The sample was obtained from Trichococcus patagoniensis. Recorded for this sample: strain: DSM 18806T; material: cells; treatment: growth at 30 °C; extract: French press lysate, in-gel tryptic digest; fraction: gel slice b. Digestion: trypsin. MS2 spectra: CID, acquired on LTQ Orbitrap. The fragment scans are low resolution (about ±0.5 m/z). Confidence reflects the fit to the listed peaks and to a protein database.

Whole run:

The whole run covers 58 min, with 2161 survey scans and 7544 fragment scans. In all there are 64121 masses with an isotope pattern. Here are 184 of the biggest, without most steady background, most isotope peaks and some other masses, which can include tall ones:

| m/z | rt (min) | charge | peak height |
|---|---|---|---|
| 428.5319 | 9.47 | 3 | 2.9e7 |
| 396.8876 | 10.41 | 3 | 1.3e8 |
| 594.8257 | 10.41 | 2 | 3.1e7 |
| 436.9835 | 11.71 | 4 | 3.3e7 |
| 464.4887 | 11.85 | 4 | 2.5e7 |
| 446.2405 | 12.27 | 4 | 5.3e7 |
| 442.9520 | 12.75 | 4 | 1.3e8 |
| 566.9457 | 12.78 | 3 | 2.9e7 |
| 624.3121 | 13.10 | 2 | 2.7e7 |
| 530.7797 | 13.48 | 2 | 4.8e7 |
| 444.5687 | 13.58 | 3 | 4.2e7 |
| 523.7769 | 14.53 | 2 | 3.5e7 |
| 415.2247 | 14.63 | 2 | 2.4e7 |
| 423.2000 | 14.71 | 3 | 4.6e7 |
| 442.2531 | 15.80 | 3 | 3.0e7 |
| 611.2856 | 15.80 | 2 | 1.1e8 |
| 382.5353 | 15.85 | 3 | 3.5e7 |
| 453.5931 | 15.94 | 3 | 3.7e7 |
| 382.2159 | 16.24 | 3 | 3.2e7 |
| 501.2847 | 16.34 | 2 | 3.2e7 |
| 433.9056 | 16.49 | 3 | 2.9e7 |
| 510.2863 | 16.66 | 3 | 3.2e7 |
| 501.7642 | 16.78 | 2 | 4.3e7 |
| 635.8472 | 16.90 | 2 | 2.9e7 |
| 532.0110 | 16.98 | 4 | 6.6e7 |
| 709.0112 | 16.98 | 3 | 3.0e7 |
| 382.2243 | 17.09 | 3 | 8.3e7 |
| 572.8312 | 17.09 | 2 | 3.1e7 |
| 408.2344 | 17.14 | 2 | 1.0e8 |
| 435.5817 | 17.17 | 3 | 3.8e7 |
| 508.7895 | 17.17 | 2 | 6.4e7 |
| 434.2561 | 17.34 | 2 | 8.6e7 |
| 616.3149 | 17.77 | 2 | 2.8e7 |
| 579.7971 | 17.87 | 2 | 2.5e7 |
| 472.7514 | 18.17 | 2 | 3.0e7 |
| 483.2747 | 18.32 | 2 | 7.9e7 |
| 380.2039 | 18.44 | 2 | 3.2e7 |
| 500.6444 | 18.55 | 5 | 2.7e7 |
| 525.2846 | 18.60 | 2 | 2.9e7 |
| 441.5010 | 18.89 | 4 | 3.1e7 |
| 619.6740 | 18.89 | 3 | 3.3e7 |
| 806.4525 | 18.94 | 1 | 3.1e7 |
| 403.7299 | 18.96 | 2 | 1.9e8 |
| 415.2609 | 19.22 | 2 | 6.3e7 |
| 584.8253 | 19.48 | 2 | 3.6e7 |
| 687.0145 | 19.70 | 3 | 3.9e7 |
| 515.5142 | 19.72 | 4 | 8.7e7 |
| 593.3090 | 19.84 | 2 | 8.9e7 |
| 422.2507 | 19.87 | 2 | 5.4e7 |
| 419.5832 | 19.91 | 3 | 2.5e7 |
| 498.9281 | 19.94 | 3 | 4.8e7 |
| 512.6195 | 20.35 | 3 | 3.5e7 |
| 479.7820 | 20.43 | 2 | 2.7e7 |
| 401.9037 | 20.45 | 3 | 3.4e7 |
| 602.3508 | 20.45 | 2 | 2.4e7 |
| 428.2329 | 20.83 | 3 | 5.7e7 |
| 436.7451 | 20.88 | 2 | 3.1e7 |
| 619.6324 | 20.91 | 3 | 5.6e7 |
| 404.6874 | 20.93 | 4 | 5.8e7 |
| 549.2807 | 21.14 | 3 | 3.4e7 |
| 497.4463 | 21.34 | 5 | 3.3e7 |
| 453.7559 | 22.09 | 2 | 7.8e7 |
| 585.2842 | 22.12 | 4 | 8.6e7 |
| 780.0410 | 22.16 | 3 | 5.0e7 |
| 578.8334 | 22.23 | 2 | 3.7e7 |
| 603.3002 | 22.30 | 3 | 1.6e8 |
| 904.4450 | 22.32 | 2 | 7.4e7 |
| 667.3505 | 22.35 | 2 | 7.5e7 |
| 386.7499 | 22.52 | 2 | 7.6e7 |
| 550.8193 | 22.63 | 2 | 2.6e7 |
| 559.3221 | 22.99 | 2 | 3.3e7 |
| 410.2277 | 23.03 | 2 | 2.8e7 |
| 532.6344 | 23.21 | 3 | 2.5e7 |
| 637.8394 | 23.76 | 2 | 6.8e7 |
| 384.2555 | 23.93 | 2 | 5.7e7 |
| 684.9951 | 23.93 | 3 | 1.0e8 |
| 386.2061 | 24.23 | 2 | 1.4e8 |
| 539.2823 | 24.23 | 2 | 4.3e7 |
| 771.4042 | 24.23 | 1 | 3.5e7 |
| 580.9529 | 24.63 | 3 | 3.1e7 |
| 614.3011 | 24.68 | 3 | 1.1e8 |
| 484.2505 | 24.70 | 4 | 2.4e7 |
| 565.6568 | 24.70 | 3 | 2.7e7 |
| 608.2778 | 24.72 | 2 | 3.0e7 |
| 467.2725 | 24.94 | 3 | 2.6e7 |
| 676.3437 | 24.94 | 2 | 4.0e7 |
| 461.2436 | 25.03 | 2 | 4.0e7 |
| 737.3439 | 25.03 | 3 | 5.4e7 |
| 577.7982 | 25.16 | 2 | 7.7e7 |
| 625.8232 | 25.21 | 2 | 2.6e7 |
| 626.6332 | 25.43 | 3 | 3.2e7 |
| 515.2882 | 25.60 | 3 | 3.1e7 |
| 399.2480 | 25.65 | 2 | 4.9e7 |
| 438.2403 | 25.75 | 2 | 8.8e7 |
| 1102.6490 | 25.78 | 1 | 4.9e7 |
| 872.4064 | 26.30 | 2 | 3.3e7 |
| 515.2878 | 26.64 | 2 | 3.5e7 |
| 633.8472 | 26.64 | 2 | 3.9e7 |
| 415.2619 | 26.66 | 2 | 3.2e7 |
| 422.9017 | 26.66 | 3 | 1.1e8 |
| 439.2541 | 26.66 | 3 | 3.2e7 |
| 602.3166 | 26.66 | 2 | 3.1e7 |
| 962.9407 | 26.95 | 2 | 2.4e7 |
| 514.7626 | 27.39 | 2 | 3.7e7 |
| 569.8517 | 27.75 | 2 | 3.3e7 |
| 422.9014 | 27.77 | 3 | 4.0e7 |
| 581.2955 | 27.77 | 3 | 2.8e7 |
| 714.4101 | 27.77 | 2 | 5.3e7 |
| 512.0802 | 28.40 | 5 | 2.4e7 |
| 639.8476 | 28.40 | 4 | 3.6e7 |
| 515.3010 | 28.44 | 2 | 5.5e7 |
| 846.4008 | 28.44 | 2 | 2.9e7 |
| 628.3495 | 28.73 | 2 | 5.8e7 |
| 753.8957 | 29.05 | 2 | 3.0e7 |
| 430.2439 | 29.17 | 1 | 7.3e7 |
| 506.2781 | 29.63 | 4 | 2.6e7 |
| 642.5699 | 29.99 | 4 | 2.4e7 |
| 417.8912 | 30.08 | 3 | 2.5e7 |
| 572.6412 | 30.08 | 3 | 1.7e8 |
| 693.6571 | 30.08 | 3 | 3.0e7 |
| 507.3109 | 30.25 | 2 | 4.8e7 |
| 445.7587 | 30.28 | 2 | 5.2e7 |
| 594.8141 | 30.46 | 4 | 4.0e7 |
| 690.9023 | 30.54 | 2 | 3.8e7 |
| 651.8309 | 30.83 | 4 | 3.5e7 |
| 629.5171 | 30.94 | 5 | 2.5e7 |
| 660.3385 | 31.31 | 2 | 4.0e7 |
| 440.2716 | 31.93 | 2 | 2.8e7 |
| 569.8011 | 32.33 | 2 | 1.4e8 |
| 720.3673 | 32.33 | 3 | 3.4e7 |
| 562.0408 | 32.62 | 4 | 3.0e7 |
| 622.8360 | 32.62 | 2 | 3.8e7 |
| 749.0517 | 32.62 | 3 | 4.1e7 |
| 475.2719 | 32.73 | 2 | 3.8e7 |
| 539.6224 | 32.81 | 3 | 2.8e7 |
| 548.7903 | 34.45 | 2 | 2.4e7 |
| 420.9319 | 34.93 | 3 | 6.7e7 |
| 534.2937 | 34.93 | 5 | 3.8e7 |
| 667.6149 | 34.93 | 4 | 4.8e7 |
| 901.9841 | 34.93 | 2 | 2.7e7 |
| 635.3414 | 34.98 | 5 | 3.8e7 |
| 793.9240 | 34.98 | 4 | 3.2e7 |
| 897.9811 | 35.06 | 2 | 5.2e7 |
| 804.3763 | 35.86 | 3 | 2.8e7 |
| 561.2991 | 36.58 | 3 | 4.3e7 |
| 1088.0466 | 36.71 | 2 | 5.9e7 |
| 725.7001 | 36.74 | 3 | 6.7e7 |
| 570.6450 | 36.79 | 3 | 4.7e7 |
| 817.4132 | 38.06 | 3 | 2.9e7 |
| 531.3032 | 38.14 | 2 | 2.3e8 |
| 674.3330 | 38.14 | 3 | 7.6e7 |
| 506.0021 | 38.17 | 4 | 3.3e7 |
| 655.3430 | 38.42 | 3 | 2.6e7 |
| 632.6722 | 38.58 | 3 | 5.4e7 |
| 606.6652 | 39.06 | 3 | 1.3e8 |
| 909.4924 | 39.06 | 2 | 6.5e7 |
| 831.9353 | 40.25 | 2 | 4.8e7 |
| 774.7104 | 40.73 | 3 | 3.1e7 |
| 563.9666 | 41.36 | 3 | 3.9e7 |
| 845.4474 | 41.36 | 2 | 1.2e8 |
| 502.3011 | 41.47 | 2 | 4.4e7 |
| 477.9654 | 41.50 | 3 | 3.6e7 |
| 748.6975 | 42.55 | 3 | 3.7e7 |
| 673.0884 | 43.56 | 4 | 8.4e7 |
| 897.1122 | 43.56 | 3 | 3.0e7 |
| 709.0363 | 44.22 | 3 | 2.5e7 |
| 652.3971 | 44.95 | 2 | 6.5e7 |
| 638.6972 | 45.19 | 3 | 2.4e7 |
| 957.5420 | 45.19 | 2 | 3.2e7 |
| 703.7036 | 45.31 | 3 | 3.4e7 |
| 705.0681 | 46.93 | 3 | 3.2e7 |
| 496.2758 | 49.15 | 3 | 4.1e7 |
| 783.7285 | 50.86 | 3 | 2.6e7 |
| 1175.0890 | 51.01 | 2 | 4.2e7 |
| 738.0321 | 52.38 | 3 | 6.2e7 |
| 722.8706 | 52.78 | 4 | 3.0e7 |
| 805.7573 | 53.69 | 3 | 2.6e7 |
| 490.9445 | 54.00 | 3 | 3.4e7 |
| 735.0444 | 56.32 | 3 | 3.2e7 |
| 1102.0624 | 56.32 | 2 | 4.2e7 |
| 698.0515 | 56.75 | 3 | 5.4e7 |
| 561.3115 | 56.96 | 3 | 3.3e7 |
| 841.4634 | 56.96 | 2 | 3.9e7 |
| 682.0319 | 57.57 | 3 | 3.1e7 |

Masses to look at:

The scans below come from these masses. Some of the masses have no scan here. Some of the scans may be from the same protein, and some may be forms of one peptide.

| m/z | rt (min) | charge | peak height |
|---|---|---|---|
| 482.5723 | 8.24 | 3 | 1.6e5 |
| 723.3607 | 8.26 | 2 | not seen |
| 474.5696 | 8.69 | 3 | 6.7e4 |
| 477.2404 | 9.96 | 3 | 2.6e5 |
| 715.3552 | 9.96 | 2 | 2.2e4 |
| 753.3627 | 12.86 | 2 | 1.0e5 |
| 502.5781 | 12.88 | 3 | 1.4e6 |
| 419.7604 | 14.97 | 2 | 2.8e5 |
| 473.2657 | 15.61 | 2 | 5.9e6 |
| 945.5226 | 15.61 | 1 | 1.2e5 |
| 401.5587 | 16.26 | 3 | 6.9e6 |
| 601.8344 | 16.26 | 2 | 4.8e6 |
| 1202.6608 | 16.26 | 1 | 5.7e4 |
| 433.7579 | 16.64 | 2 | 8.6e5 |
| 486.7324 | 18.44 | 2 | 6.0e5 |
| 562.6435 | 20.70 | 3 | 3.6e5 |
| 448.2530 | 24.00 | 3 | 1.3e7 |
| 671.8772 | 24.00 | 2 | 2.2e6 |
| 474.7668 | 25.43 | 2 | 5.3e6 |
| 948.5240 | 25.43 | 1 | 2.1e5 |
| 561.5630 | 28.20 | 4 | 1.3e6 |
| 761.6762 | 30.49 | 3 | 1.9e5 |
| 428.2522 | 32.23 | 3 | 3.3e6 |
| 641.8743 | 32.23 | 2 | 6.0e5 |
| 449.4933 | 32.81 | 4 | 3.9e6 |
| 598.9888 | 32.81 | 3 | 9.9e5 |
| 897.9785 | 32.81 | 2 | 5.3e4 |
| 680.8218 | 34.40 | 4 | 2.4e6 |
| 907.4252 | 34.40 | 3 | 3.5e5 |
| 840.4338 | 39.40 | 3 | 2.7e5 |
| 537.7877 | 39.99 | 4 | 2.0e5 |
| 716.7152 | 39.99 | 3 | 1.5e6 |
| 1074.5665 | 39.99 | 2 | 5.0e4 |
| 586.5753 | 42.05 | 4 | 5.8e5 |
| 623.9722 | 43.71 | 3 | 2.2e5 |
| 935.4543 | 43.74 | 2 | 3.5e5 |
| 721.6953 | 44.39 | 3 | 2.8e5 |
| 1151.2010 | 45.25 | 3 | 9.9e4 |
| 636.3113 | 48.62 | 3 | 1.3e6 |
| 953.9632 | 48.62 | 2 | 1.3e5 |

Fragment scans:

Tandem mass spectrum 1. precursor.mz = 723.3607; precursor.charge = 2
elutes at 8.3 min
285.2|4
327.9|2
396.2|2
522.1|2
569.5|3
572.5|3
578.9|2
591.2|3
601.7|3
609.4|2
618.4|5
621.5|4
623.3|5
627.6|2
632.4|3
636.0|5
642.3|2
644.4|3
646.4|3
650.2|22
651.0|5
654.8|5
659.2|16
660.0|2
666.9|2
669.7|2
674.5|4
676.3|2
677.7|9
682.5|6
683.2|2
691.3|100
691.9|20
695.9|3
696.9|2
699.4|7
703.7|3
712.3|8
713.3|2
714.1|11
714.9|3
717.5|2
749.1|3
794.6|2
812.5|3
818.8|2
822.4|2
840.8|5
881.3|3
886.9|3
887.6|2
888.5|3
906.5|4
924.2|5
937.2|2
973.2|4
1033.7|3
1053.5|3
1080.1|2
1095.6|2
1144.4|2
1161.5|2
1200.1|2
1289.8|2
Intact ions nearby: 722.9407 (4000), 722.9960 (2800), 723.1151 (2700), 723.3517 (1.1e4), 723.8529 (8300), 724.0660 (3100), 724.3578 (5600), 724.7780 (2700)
Peptide call: M[Oxidation]HQFHKVEM[Oxidation]VK (99%)
From: Serine--tRNA ligase (serS, A0A2T5IIC9)
Fragment matches: 650.2 -> b10++ or y10++, 714.1 -> precursor-H2O++, 285.2 -> b2, 1053.5 -> b8, 396.2 -> b3-NH3, 1144.4 -> y9-NH3

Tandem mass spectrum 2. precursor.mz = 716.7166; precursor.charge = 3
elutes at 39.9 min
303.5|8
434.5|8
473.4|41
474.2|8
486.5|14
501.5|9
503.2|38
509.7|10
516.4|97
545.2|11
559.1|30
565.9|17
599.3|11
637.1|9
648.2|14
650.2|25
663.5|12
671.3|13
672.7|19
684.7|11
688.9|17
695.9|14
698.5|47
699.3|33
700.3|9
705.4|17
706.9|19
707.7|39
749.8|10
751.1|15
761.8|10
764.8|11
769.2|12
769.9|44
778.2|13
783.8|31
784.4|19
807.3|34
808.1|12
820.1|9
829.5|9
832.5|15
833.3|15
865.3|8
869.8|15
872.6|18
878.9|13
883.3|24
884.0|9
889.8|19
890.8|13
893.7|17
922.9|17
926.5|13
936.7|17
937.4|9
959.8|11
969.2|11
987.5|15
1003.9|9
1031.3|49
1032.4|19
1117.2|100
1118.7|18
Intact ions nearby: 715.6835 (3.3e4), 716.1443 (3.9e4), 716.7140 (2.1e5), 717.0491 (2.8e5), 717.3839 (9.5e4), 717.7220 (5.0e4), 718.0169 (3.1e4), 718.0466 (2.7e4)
Peptide call: IAAYHFTTLVPNLGM[Oxidation]VQTR (99%)
From: GTPase Obg (obg, A0A2T5IKC8)
Fragment matches: 1117.2 -> b10, 516.4 -> y9++, 1031.3 -> y9, 503.2 -> y4, 559.1 -> b10++, 650.2 -> y5, 672.7 -> y12++, 1032.4 -> y9 iso1, 936.7 -> b17++, 565.9 -> y10++, 987.5 -> b18++, 509.7 -> b9++, 749.8 -> b14++, 820.1 -> y7, 865.3 -> y15++

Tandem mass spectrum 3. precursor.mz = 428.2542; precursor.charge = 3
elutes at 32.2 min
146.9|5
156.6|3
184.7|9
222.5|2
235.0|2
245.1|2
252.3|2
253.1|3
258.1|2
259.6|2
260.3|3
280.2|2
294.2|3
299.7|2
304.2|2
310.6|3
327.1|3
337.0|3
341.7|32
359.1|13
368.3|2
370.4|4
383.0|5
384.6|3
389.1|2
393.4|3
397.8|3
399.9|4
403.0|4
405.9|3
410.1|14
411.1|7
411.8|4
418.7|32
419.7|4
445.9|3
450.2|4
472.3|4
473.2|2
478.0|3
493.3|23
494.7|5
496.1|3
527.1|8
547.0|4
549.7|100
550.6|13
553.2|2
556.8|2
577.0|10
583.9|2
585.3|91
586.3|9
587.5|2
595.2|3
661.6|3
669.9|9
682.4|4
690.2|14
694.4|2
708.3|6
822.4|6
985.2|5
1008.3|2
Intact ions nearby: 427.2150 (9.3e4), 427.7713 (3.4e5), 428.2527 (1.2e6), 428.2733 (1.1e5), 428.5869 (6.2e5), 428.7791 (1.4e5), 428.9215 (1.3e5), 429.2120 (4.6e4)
Peptide call: IALYGVDYLKK (99%)
From: Formate acetyltransferase (C8U37_10680, A0A2T5IM95)
Fragment matches: 549.7 -> y9++, 585.3 -> y10++, 493.3 -> y8++, 822.4 -> y7, 985.2 -> y8, 146.9 -> y1, 383.0 -> y6++, 1008.3 -> b9

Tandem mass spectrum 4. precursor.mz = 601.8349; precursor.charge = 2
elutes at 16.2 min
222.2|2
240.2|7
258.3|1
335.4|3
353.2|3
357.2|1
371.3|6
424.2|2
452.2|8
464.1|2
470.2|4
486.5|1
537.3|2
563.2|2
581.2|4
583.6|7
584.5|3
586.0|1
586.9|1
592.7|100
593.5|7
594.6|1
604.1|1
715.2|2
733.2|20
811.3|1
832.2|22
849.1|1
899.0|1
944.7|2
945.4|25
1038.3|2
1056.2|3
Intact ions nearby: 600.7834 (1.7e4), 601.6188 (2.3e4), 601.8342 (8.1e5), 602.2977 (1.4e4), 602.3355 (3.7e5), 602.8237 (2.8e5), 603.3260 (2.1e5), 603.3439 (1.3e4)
Peptide call: EKLVETENLK (99%)
From: Serine--tRNA ligase (serS, A0A2T5IIC9)
Fragment matches: 592.7 -> precursor-H2O++, 945.4 -> y8, 832.2 -> y7, 733.2 -> y6, 452.2 -> b4-H2O, 240.2 -> b2-H2O, 371.3 -> b3, 470.2 -> b4, 581.2 -> b5-H2O, 353.2 -> b3-H2O, 537.3 -> y9++, 1038.3 -> b9-H2O

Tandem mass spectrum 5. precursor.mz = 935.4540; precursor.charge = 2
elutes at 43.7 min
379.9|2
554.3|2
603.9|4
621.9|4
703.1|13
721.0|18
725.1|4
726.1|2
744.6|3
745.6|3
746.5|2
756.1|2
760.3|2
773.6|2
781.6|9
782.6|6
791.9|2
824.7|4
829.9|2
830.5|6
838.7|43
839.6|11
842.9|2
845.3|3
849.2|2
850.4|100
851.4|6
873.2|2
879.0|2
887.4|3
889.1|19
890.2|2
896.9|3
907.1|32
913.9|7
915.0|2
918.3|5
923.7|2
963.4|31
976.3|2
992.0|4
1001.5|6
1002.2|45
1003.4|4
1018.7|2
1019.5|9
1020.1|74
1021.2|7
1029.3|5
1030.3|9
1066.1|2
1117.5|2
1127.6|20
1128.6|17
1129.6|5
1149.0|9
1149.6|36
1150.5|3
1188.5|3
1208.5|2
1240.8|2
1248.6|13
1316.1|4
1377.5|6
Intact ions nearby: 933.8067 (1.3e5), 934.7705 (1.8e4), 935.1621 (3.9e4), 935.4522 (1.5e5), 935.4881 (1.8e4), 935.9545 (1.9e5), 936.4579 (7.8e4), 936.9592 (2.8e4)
Peptide call: TYDIEVWIPAQDTYR (99%)
From: Serine--tRNA ligase (serS, A0A2T5IIC9)
Fragment matches: 850.4 -> y7, 1020.1 -> b8, 1149.6 -> y9, 907.1 -> b7, 963.4 -> y8, 889.1 -> b7-H2O, 721.0 -> b6, 703.1 -> b6-H2O, 1248.6 -> y10, 1021.2 -> b8 iso1, 851.4 -> y7 iso1, 1377.5 -> y11, 1150.5 -> y9 iso1, 1188.5 -> b10, 890.2 -> b7-H2O iso1, 379.9 -> b3, 1117.5 -> b9, 554.3 -> y4

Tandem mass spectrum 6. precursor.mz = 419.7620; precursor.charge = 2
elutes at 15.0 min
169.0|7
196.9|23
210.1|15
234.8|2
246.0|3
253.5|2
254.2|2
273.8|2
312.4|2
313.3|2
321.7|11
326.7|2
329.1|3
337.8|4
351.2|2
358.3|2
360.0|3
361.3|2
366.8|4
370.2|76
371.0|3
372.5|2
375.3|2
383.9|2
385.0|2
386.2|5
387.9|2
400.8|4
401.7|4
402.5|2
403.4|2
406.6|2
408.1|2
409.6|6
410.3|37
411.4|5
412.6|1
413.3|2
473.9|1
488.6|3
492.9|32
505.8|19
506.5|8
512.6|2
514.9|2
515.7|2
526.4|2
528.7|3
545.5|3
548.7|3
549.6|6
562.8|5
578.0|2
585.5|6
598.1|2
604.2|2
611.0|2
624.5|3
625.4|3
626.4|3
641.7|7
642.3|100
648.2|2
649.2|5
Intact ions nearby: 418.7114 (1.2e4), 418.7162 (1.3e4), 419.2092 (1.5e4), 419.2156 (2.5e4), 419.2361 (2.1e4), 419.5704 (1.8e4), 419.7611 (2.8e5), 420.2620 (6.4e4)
Peptide call: VPPGTIVR (95%)
From: GTPase Obg (obg, A0A2T5IKC8)
Fragment matches: 642.3 -> y6, 370.2 -> y7++, 410.3 -> precursor-H2O++, 196.9 -> b2, 321.7 -> y6++, 169.0 -> a2, 545.5 -> y5

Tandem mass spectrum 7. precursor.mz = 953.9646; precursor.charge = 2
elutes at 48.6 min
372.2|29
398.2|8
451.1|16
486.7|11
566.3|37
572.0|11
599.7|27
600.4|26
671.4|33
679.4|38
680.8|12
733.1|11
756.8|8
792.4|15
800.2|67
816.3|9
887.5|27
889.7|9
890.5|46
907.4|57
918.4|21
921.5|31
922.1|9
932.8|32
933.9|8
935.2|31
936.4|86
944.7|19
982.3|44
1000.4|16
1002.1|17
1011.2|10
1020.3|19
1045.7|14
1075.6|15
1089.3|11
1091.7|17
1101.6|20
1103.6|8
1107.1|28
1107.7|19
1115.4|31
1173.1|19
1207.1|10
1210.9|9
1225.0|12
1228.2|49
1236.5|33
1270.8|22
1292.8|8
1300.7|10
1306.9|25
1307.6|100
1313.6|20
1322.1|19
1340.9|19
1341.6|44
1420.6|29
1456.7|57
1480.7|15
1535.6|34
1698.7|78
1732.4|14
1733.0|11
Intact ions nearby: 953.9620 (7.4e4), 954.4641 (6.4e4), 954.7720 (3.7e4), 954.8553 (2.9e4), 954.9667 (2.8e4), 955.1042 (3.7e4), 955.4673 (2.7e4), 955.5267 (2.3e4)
Peptide call: AHYDIAESLDILDFER (99%)
From: Serine--tRNA ligase (serS, A0A2T5IIC9)
Fragment matches: 1307.6 -> y11, 1698.7 -> y14, 800.2 -> b7, 1456.7 -> b13, 907.4 -> y7, 1341.6 -> b12, 982.3 -> b9-H2O, 679.4 -> y5, 566.3 -> y4, 1535.6 -> y13, 671.4 -> b6, 1236.5 -> y10, 1115.4 -> b10, 1420.6 -> y12, 372.2 -> b3, 887.5 -> b8, 600.4 -> b5, 918.4 -> y15++, 1107.7 -> y9, 1020.3 -> y8, 1000.4 -> b9, 451.1 -> y3, 792.4 -> y6, 1733.0 -> b15

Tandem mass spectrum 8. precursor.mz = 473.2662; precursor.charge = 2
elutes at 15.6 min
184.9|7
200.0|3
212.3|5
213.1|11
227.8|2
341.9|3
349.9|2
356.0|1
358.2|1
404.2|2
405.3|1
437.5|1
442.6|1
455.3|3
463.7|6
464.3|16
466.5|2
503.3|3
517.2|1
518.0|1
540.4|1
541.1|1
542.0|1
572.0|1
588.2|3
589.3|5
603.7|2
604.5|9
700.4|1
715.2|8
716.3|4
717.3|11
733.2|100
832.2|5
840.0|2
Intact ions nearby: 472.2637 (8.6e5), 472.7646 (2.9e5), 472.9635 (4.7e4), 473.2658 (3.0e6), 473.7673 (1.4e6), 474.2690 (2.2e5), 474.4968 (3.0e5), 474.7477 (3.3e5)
Against scan 4, the neutral mass is about 257.14 Da lighter. The peaks in common include that scan's y6 and y7. Shifted by that mass: that scan's b4 to 213.1 (b2 here).
Peptide call: LVETENLK (85%)
From: Serine--tRNA ligase (serS, A0A2T5IIC9)
Fragment matches: 733.2 -> y6, 464.3 -> precursor-H2O++, 213.1 -> b2, 604.5 -> y5, 715.2 -> y6-H2O, 184.9 -> a2, 832.2 -> y7, 341.9 -> b3, 503.3 -> y4

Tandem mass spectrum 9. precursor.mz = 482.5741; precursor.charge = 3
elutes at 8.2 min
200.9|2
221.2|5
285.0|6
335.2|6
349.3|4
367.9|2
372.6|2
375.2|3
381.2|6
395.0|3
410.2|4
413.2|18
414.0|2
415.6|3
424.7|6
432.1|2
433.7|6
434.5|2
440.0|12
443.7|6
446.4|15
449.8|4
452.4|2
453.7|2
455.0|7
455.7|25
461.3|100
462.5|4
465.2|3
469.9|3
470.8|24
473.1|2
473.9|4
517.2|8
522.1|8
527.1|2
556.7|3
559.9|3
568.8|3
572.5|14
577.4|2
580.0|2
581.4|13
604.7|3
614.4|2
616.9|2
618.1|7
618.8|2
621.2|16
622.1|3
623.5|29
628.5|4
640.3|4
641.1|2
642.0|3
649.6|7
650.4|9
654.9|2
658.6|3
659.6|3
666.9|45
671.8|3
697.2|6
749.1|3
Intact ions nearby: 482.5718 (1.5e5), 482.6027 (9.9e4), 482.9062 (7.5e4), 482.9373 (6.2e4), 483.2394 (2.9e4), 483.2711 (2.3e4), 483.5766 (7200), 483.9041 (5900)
Peptide call: M[Oxidation]HQFHKVEM[Oxidation]VK (99%)
From: Serine--tRNA ligase (serS, A0A2T5IIC9)
Fragment matches: 413.2 -> b6++ or b3, 621.2 -> y5, 581.4 -> y9++, 650.4 -> b10++, 517.2 -> y8++, 522.1 -> y4, 285.0 -> b2, 697.2 -> b5, 622.1 -> y5 iso1

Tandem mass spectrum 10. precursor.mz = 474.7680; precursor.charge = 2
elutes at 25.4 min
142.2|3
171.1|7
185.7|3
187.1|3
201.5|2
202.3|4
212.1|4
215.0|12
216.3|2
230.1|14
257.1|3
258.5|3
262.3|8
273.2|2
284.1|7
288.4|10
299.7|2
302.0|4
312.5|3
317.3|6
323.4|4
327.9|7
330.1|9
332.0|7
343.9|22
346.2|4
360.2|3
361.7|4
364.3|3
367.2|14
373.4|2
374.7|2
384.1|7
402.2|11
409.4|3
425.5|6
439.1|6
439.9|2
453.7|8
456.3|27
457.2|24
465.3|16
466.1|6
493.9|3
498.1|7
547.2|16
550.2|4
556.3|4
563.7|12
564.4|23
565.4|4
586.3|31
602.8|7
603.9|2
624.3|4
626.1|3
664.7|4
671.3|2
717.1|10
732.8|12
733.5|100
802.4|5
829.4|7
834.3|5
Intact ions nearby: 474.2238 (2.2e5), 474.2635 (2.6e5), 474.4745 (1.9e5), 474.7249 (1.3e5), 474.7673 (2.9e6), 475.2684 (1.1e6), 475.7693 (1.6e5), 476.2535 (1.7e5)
Peptide call: GLNVYGGIR (98%)
From: Formate acetyltransferase (C8U37_10680, A0A2T5IM95)
Fragment matches: 586.3 -> b6-H2O, 547.2 -> b5, 367.2 -> b4-NH3, 402.2 -> y4, 288.4 -> y2, 171.1 -> b2, 257.1 -> a3

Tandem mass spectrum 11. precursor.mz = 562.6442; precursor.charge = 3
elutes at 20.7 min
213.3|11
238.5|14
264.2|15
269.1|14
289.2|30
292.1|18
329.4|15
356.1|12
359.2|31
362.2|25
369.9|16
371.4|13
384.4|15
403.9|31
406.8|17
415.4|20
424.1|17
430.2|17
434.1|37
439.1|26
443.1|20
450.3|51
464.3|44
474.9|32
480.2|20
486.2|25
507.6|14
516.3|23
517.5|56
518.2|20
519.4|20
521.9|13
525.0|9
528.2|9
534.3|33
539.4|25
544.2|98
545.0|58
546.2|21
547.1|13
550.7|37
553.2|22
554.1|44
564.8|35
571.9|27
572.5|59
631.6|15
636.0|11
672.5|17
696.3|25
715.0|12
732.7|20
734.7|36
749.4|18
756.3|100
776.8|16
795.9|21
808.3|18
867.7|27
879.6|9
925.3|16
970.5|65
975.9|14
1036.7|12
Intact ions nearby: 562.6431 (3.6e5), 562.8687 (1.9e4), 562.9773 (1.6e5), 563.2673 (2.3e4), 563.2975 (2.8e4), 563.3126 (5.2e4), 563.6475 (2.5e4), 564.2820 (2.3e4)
Peptide call: unassigned

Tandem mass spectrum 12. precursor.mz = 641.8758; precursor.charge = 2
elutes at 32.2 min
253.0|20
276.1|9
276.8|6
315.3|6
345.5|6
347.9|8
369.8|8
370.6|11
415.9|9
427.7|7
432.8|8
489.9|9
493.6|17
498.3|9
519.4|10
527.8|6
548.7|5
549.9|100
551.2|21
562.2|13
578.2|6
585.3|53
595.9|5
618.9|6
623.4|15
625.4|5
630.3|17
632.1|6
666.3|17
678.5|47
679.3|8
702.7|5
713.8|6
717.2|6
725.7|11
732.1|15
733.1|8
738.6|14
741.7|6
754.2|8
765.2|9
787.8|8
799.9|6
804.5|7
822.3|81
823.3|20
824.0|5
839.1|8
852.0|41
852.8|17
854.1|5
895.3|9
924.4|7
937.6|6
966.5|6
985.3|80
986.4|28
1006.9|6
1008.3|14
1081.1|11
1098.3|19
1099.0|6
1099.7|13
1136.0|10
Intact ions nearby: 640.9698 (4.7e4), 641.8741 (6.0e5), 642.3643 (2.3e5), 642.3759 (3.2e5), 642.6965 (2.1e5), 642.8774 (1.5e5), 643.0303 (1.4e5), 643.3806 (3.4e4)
The same neutral mass as scan 3, at another charge and at about the same time. The peaks in common include scan 3's b9, y7, y8, y9++ and y10++.
Peptide call: IALYGVDYLKK (99%)
From: Formate acetyltransferase (C8U37_10680, A0A2T5IM95)
Fragment matches: 549.9 -> y9++, 822.3 -> y7, 985.3 -> y8, 585.3 -> y10++, 986.4 -> y8 iso1, 551.2 -> y4, 823.3 -> y7 iso1, 1098.3 -> y9, 666.3 -> y5, 732.1 -> b7, 1008.3 -> b9, 765.2 -> y6, 895.3 -> b8, 733.1 -> b7 iso1

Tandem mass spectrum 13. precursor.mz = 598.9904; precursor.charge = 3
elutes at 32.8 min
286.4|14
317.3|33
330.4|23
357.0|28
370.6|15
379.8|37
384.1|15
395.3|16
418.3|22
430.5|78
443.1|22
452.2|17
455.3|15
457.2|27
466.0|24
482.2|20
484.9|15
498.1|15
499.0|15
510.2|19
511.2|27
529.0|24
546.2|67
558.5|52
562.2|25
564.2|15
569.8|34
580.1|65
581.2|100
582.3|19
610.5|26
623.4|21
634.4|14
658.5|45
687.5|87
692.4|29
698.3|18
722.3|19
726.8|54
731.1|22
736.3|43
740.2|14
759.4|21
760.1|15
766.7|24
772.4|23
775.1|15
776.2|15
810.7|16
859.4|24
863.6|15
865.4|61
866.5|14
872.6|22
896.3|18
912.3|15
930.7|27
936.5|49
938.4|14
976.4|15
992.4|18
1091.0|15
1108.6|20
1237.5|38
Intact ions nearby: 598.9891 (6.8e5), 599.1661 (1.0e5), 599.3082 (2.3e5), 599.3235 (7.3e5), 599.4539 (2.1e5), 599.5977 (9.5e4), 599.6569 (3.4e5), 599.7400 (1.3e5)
Peptide call: FLRDGFEATAEKLAAR (99%)
From: Serine--tRNA ligase (serS, A0A2T5IIC9)
Fragment matches: 687.5 -> y6, 430.5 -> y4 or y8++, 865.4 -> b7, 558.5 -> y5, 936.5 -> b8, 736.3 -> b6, 1237.5 -> b11, 379.8 -> y7++, 317.3 -> y3, 930.7 -> y9, 610.5 -> b11-H2O++, 859.4 -> y8, 466.0 -> y9++, 731.1 -> b13-H2O++, 1108.6 -> b10, 740.2 -> b13++, 866.5 -> b7 iso1

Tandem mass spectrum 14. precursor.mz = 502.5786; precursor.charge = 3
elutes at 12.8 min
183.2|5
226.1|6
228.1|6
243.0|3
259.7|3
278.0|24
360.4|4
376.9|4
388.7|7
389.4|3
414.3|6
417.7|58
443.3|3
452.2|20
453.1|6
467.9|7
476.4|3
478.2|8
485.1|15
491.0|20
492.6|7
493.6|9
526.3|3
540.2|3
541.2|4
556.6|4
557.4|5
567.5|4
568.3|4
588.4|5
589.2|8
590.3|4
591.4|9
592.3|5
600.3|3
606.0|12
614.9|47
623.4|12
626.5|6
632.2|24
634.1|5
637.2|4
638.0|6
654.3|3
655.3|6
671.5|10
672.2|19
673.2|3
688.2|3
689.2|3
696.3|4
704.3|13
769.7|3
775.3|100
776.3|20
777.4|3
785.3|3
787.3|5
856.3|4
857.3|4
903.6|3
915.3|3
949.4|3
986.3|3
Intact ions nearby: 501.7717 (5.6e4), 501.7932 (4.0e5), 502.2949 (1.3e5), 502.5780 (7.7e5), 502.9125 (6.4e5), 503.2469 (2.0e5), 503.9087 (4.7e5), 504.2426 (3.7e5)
Peptide call: NKENADDKIAEMK (99%)
From: Serine--tRNA ligase (serS, A0A2T5IIC9)
Fragment matches: 417.7 -> y7++, 614.9 -> b11++, 278.0 -> y2, 632.2 -> y11++, 672.2 -> b6, 623.4 -> y11-H2O++, 606.0 -> b11-H2O++, 671.5 -> b12-H2O++, 591.4 -> y5, 478.2 -> y4, 226.1 -> b2-NH3, 787.3 -> b7, 360.4 -> y6++, 696.3 -> y12++, 673.2 -> b6 iso1, 949.4 -> y8, 243.0 -> b2, 915.3 -> b8, 540.2 -> b5-NH3

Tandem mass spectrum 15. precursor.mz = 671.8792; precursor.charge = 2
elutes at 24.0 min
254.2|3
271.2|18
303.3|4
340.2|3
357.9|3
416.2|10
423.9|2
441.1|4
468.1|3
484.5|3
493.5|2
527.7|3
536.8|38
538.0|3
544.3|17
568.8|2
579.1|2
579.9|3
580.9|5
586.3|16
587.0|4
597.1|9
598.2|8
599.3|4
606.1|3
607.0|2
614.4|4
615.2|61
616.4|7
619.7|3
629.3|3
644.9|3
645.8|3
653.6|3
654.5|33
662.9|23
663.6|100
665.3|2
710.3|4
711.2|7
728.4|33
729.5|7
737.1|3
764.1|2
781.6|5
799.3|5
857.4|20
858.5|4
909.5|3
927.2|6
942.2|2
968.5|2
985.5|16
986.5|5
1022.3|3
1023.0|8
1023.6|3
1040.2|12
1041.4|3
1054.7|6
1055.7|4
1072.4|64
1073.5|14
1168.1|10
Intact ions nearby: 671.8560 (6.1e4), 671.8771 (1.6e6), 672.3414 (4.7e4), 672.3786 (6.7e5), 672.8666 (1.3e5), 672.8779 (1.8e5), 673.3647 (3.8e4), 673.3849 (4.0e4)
Peptide call: NGVSQEIAQLKR (99%)
From: Serine--tRNA ligase (serS, A0A2T5IIC9)
Fragment matches: 1072.4 -> y9, 615.2 -> b6 or y5, 536.8 -> y9++, 728.4 -> y6, 662.9 -> precursor-H2O++, 857.4 -> y7, 271.2 -> b3, 544.3 -> y4, 586.3 -> y10++, 985.5 -> y8, 1073.5 -> y9 iso1, 1040.2 -> b10, 416.2 -> y3, 597.1 -> b6-H2O, 729.5 -> y6 iso1, 927.2 -> b9, 986.5 -> y8 iso1, 799.3 -> b8, 303.3 -> y2, 858.5 -> y7 iso1, 710.3 -> b7-H2O, 468.1 -> b5-H2O, 909.5 -> b9-H2O, 1041.4 -> b10 iso1, 340.2 -> b4-H2O, 968.5 -> y8-NH3

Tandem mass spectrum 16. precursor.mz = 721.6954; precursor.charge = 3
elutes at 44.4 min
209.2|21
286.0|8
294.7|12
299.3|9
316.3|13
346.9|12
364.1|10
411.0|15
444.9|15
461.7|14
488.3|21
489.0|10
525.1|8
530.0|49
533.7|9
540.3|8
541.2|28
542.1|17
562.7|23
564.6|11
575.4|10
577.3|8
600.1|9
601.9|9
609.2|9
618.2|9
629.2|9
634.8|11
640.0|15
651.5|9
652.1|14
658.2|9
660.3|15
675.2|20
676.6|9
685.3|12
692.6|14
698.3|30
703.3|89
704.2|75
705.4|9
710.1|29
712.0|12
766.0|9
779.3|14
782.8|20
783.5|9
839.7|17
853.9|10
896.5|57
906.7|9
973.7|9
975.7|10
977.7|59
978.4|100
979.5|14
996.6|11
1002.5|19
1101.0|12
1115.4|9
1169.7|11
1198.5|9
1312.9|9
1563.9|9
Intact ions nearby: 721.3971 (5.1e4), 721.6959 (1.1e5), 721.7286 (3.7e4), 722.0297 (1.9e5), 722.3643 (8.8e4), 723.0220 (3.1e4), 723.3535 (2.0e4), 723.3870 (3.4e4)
Against scan 7, the neutral mass is about 256.15 Da heavier. Recurring here: scan 7's b5 and b10. Moved by the same mass: scan 7's y11 to 1563.9 (y14 here).
Peptide call: AHYDIAESLDILDFERGAK (80%)
From: Serine--tRNA ligase (serS, A0A2T5IIC9), if the peptide is right
Fragment matches: 978.4 -> y17++, 896.5 -> y16++, 698.3 -> y18+++, 209.2 -> b2, 782.8 -> y14++, 1115.4 -> b10, 973.7 -> b17++, 600.1 -> b5, 1563.9 -> y14, 525.1 -> y9++

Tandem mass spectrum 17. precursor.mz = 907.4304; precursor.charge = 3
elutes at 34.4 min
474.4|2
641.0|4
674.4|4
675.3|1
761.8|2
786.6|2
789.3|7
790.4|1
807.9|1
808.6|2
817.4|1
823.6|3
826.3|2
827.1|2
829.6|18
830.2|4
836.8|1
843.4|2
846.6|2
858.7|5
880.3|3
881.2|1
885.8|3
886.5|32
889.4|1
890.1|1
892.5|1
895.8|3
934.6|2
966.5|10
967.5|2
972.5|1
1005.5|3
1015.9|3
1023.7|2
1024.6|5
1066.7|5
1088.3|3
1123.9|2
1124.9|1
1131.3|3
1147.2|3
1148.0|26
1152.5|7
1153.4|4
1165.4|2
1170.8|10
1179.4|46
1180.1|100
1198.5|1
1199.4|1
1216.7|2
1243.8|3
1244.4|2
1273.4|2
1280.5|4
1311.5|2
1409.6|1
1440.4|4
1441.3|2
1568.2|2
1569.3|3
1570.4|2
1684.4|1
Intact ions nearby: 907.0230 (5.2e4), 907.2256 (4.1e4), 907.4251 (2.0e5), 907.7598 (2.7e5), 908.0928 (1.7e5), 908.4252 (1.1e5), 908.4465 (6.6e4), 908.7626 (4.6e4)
Peptide call: FSKPETSYEELEKM[Oxidation]TDDAESVLR (99%)
From: Serine--tRNA ligase (serS, A0A2T5IIC9)
Fragment matches: 1179.4 -> y20++, 886.5 -> y8-H2O, 829.6 -> y21+++, 1170.8 -> y20-H2O++ or y20-NH3++, 966.5 -> b16++, 1152.5 -> y10, 789.3 -> y7, 1066.7 -> y18++, 1440.4 -> b12, 641.0 -> y11++, 1153.4 -> y10 iso1, 674.4 -> y6, 1280.5 -> y11, 1015.9 -> y17++, 1131.3 -> y19++, 1005.5 -> y9, 1243.8 -> y21++, 1441.3 -> b12 iso1, 1123.9 -> b19++, 675.3 -> y6 iso1, 1409.6 -> y12, 790.4 -> y7 iso1

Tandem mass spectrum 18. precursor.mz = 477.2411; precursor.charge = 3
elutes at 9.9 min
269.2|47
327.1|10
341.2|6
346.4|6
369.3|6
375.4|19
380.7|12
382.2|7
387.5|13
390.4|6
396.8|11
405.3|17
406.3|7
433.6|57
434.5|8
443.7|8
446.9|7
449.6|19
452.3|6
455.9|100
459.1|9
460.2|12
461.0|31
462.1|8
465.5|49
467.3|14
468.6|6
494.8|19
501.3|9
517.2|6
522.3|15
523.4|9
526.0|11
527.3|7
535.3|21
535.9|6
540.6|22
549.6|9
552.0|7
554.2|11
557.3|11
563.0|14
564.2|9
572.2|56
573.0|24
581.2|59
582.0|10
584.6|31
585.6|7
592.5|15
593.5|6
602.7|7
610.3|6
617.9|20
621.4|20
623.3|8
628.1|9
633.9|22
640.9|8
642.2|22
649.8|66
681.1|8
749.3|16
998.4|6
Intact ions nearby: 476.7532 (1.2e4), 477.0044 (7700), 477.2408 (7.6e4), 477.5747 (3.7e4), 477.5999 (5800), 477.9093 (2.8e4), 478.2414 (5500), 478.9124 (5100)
Relative to scan 9, this peptide measures about 16.00 Da lighter. Recurring here: scan 9's y4, y5, y8++ and y9++. Shifted by that mass: scan 9's b2 to 269.2, b5 to 681.1.
Peptide call: MHQFHKVEM[Oxidation]VK (99%)
From: Serine--tRNA ligase (serS, A0A2T5IIC9)
Fragment matches: 649.8 -> y10++, 581.2 -> y9++, 433.6 -> y10+++, 269.2 -> b2, 621.4 -> y5, 375.4 -> y6++, 405.3 -> b6++, 749.3 -> y6, 522.3 -> y4, 681.1 -> b5, 443.7 -> y7++, 527.3 -> b4-NH3, 369.3 -> a3, 341.2 -> b5++, 517.2 -> y8++

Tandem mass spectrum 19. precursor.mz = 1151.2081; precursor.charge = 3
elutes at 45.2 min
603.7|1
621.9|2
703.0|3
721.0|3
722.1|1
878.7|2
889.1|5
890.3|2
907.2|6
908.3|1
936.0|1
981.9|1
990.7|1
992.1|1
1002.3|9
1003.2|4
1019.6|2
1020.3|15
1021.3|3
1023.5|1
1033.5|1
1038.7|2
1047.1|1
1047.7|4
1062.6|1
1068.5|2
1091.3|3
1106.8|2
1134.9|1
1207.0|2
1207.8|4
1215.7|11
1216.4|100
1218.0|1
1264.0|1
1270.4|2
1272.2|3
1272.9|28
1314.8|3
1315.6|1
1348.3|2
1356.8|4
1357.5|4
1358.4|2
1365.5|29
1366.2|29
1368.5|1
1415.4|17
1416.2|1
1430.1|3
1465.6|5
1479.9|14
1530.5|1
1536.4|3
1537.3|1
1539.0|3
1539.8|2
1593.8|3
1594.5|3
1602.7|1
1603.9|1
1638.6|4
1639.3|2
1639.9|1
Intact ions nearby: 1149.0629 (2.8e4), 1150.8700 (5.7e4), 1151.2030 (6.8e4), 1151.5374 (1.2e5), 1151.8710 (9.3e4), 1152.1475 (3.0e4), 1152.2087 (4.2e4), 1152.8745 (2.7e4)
Peptide call: TYDIEVWIPAQDTYREISSC[Carbamidomethyl]SNTEAFQAR with an M+1 precursor (90%)
From: Serine--tRNA ligase (serS, A0A2T5IIC9)
Fragment matches: 1216.4 -> y21++, 1365.5 -> y23++ or b23++, 1272.9 -> y22++, 1415.4 -> y24++, 1020.3 -> b8, 1479.9 -> y25++, 1002.3 -> b8-H2O, 907.2 -> b7, 889.1 -> b7-H2O, 1465.6 -> b25++, 1357.5 -> y12, 1003.2 -> b8-H2O iso1, 1638.6 -> b28++, 1430.1 -> b24++, 1021.3 -> b8 iso1, 1593.8 -> y27++, 1539.0 -> b26++, 1314.8 -> b22++, 1207.0 -> y21-H2O++, 1358.4 -> y12 iso1, 908.3 -> b7 iso1

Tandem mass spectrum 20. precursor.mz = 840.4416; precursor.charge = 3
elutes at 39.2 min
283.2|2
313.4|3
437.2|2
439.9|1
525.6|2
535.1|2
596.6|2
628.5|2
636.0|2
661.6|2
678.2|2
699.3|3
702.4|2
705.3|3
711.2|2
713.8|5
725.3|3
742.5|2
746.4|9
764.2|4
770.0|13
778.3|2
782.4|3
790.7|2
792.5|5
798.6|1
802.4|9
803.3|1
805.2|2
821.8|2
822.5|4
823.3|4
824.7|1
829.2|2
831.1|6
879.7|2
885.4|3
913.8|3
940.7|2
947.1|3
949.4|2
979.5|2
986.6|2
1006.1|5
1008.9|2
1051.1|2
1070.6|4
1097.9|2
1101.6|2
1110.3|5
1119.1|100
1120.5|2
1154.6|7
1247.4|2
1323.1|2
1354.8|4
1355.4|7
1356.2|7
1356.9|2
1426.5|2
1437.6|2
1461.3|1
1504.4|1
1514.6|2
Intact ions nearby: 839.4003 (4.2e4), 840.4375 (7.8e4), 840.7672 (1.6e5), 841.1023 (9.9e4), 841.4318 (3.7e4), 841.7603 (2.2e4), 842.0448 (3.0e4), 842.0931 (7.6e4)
Peptide call: NPAPEIAENGEPGKELELELELK (99%)
From: GTPase Obg (obg, A0A2T5IKC8)
Fragment matches: 1119.1 -> y20++, 770.0 -> y21+++, 746.4 -> y20+++, 802.4 -> y22+++, 1154.6 -> y21++, 1006.1 -> y18++, 792.5 -> y14++, 1070.6 -> y19++, 822.5 -> b8, 699.3 -> y12++, 913.8 -> y16++, 986.6 -> y8

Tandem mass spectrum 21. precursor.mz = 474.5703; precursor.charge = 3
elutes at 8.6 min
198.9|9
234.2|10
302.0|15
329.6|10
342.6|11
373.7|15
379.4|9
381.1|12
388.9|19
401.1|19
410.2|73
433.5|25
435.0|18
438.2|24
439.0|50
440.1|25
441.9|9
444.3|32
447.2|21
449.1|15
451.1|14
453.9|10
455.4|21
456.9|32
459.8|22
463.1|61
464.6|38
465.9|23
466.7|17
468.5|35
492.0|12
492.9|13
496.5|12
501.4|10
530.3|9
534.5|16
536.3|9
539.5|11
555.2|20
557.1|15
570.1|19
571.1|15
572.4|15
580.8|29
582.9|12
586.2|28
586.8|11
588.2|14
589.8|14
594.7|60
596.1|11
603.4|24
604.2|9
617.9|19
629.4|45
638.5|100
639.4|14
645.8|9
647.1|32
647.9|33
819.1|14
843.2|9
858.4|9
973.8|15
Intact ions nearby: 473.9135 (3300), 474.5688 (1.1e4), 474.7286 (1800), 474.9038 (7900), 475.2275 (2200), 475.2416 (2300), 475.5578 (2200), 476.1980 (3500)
Peptide call: NFRGKPGENGMSK (98%)
From: GTPase Obg (obg, A0A2T5IKC8)
Fragment matches: 638.5 -> b12++, 410.2 -> y8++, 594.7 -> b11++, 629.4 -> b12-H2O++, 468.5 -> precursor-H2O+++, 580.8 -> y11++, 603.4 -> b5, 234.2 -> y2 or a2, 379.4 -> b7++, 536.3 -> y5

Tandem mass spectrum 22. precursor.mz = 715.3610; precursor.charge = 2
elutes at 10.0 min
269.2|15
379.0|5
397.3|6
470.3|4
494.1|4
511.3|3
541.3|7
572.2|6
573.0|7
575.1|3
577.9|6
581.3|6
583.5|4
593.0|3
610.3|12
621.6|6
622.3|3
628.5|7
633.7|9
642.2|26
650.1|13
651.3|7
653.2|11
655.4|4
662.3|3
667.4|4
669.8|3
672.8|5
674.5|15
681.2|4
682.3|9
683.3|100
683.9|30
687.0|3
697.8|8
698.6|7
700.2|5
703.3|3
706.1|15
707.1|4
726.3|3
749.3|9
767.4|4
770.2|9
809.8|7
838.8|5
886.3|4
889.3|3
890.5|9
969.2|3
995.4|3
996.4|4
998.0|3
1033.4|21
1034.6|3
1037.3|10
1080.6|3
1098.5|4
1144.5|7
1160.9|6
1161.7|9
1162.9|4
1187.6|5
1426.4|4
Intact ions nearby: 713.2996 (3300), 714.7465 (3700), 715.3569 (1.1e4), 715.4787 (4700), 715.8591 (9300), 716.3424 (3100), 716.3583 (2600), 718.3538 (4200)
Same neutral mass as scan 18, in a different charge state and at about the same time. Shared peaks include scan 18's b2, b5, y6, y9++ and y10++.
Peptide call: MHQFHKVEM[Oxidation]VK (99%)
From: Serine--tRNA ligase (serS, A0A2T5IIC9)
Fragment matches: 642.2 -> b10++, 1033.4 -> y8, 706.1 -> precursor-H2O++, 269.2 -> b2, 650.1 -> y10++, 653.2 -> a5, 1037.3 -> b8, 890.5 -> b7-H2O, 749.3 -> y6, 1161.7 -> y9, 1144.5 -> y9-NH3, 397.3 -> b3, 581.3 -> y9++, 379.0 -> b3-H2O, 681.2 -> b5, 886.3 -> y7, 1034.6 -> y8 iso1

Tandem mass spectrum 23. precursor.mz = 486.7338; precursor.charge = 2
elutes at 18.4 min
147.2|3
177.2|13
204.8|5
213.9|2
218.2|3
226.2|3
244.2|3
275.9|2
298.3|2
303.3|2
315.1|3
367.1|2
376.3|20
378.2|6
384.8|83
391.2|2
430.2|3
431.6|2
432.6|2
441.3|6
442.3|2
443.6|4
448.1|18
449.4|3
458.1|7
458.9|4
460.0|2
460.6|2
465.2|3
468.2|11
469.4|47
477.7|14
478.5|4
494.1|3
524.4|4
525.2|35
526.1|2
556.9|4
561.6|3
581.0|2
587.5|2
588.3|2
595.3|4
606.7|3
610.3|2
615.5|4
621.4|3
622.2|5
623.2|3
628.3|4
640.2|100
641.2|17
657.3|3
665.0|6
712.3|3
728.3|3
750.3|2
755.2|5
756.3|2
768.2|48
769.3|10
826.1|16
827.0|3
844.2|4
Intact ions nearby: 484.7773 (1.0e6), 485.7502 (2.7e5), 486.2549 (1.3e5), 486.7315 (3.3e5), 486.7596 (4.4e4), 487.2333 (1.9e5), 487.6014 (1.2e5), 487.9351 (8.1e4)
Peptide call: GFKDFC[Carbamidomethyl]AK (99%)
From: Formate acetyltransferase (C8U37_10680, A0A2T5IM95)
Fragment matches: 640.2 -> y5, 384.8 -> y6++, 768.2 -> y6, 525.2 -> y4, 448.1 -> b4, 641.2 -> y5 iso1, 826.1 -> b7, 477.7 -> precursor-H2O++, 177.2 -> a2, 769.3 -> y6 iso1, 755.2 -> b6, 622.2 -> y5-H2O, 204.8 -> b2, 595.3 -> b5, 827.0 -> b7 iso1, 315.1 -> b3-H2O, 218.2 -> y2, 526.1 -> y4 iso1, 750.3 -> y6-H2O, 756.3 -> b6 iso1

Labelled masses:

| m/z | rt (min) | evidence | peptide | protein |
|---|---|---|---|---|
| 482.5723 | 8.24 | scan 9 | M[Oxidation]HQFHKVEM[Oxidation]VK | serS |
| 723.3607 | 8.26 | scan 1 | M[Oxidation]HQFHKVEM[Oxidation]VK | serS |
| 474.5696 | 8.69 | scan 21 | NFRGKPGENGMSK | obg |
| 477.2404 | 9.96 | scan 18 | MHQFHKVEM[Oxidation]VK | serS |
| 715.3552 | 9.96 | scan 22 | MHQFHKVEM[Oxidation]VK | serS |
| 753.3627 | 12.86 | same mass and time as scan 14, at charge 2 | NKENADDKIAEMK | serS |
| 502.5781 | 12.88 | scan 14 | NKENADDKIAEMK | serS |
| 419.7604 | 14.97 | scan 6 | VPPGTIVR | obg |
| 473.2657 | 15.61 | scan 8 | LVETENLK | serS |
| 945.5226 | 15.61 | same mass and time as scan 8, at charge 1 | LVETENLK | serS |
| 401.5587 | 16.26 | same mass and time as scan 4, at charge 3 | EKLVETENLK | serS |
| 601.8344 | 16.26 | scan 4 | EKLVETENLK | serS |
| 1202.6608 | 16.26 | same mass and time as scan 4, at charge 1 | EKLVETENLK | serS |
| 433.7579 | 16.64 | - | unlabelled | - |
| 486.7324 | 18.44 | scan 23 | GFKDFC[Carbamidomethyl]AK | Formate acetyltransferase (A0A2T5IM95) |
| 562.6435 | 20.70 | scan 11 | unlabelled | - |
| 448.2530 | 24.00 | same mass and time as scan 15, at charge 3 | NGVSQEIAQLKR | serS |
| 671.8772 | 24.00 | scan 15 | NGVSQEIAQLKR | serS |
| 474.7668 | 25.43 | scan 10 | GLNVYGGIR | Formate acetyltransferase (A0A2T5IM95) |
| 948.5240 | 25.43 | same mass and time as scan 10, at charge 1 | GLNVYGGIR | Formate acetyltransferase (A0A2T5IM95) |
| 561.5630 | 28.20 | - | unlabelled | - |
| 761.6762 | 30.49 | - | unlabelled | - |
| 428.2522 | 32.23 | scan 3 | IALYGVDYLKK | Formate acetyltransferase (A0A2T5IM95) |
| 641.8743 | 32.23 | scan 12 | IALYGVDYLKK | Formate acetyltransferase (A0A2T5IM95) |
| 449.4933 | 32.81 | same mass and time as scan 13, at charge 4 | FLRDGFEATAEKLAAR | serS |
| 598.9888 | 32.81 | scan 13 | FLRDGFEATAEKLAAR | serS |
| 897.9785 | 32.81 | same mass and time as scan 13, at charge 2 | FLRDGFEATAEKLAAR | serS |
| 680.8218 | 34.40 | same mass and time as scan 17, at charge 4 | FSKPETSYEELEKM[Oxidation]TDDAESVLR | serS |
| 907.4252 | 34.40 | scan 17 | FSKPETSYEELEKM[Oxidation]TDDAESVLR | serS |
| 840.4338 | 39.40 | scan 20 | NPAPEIAENGEPGKELELELELK | obg |
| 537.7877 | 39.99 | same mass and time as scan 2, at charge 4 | IAAYHFTTLVPNLGM[Oxidation]VQTR | obg |
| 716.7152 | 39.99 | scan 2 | IAAYHFTTLVPNLGM[Oxidation]VQTR | obg |
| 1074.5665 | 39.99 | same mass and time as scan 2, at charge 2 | IAAYHFTTLVPNLGM[Oxidation]VQTR | obg |
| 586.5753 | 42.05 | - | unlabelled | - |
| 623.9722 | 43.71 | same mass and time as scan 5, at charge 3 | TYDIEVWIPAQDTYR | serS |
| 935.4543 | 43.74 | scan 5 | TYDIEVWIPAQDTYR | serS |
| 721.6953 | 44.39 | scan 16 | AHYDIAESLDILDFERGAK (uncertain) | serS, if the peptide is right |
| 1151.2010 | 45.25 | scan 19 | TYDIEVWIPAQDTYREISSC[Carbamidomethyl]SNTEAFQAR with an M+1 precursor | serS |
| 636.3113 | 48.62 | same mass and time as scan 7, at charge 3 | AHYDIAESLDILDFER | serS |
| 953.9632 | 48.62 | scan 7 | AHYDIAESLDILDFER | serS |

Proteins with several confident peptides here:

- Scans 1, 4, 5, 7, 8, 9, 13, 14, 15, 17, 18, 19 and 22: 10 peptides of Serine--tRNA ligase (serS, A0A2T5IIC9). These scans cover residues 6-21, 40-49, 53-77, 139-154, 279-312 and 335-363 of its 433 residues. Scan 16 may belong here too.
- Scans 2, 6, 20 and 21: 4 peptides of GTPase Obg (obg, A0A2T5IKC8). These scans cover residues 65-77, 91-98, 136-158 and 187-205 of its 435 residues.
- Scans 3, 10, 12 and 23: 3 peptides of Formate acetyltransferase (C8U37_10680, A0A2T5IM95). These scans cover residues 102-110, 178-188 and 372-379 of its 756 residues.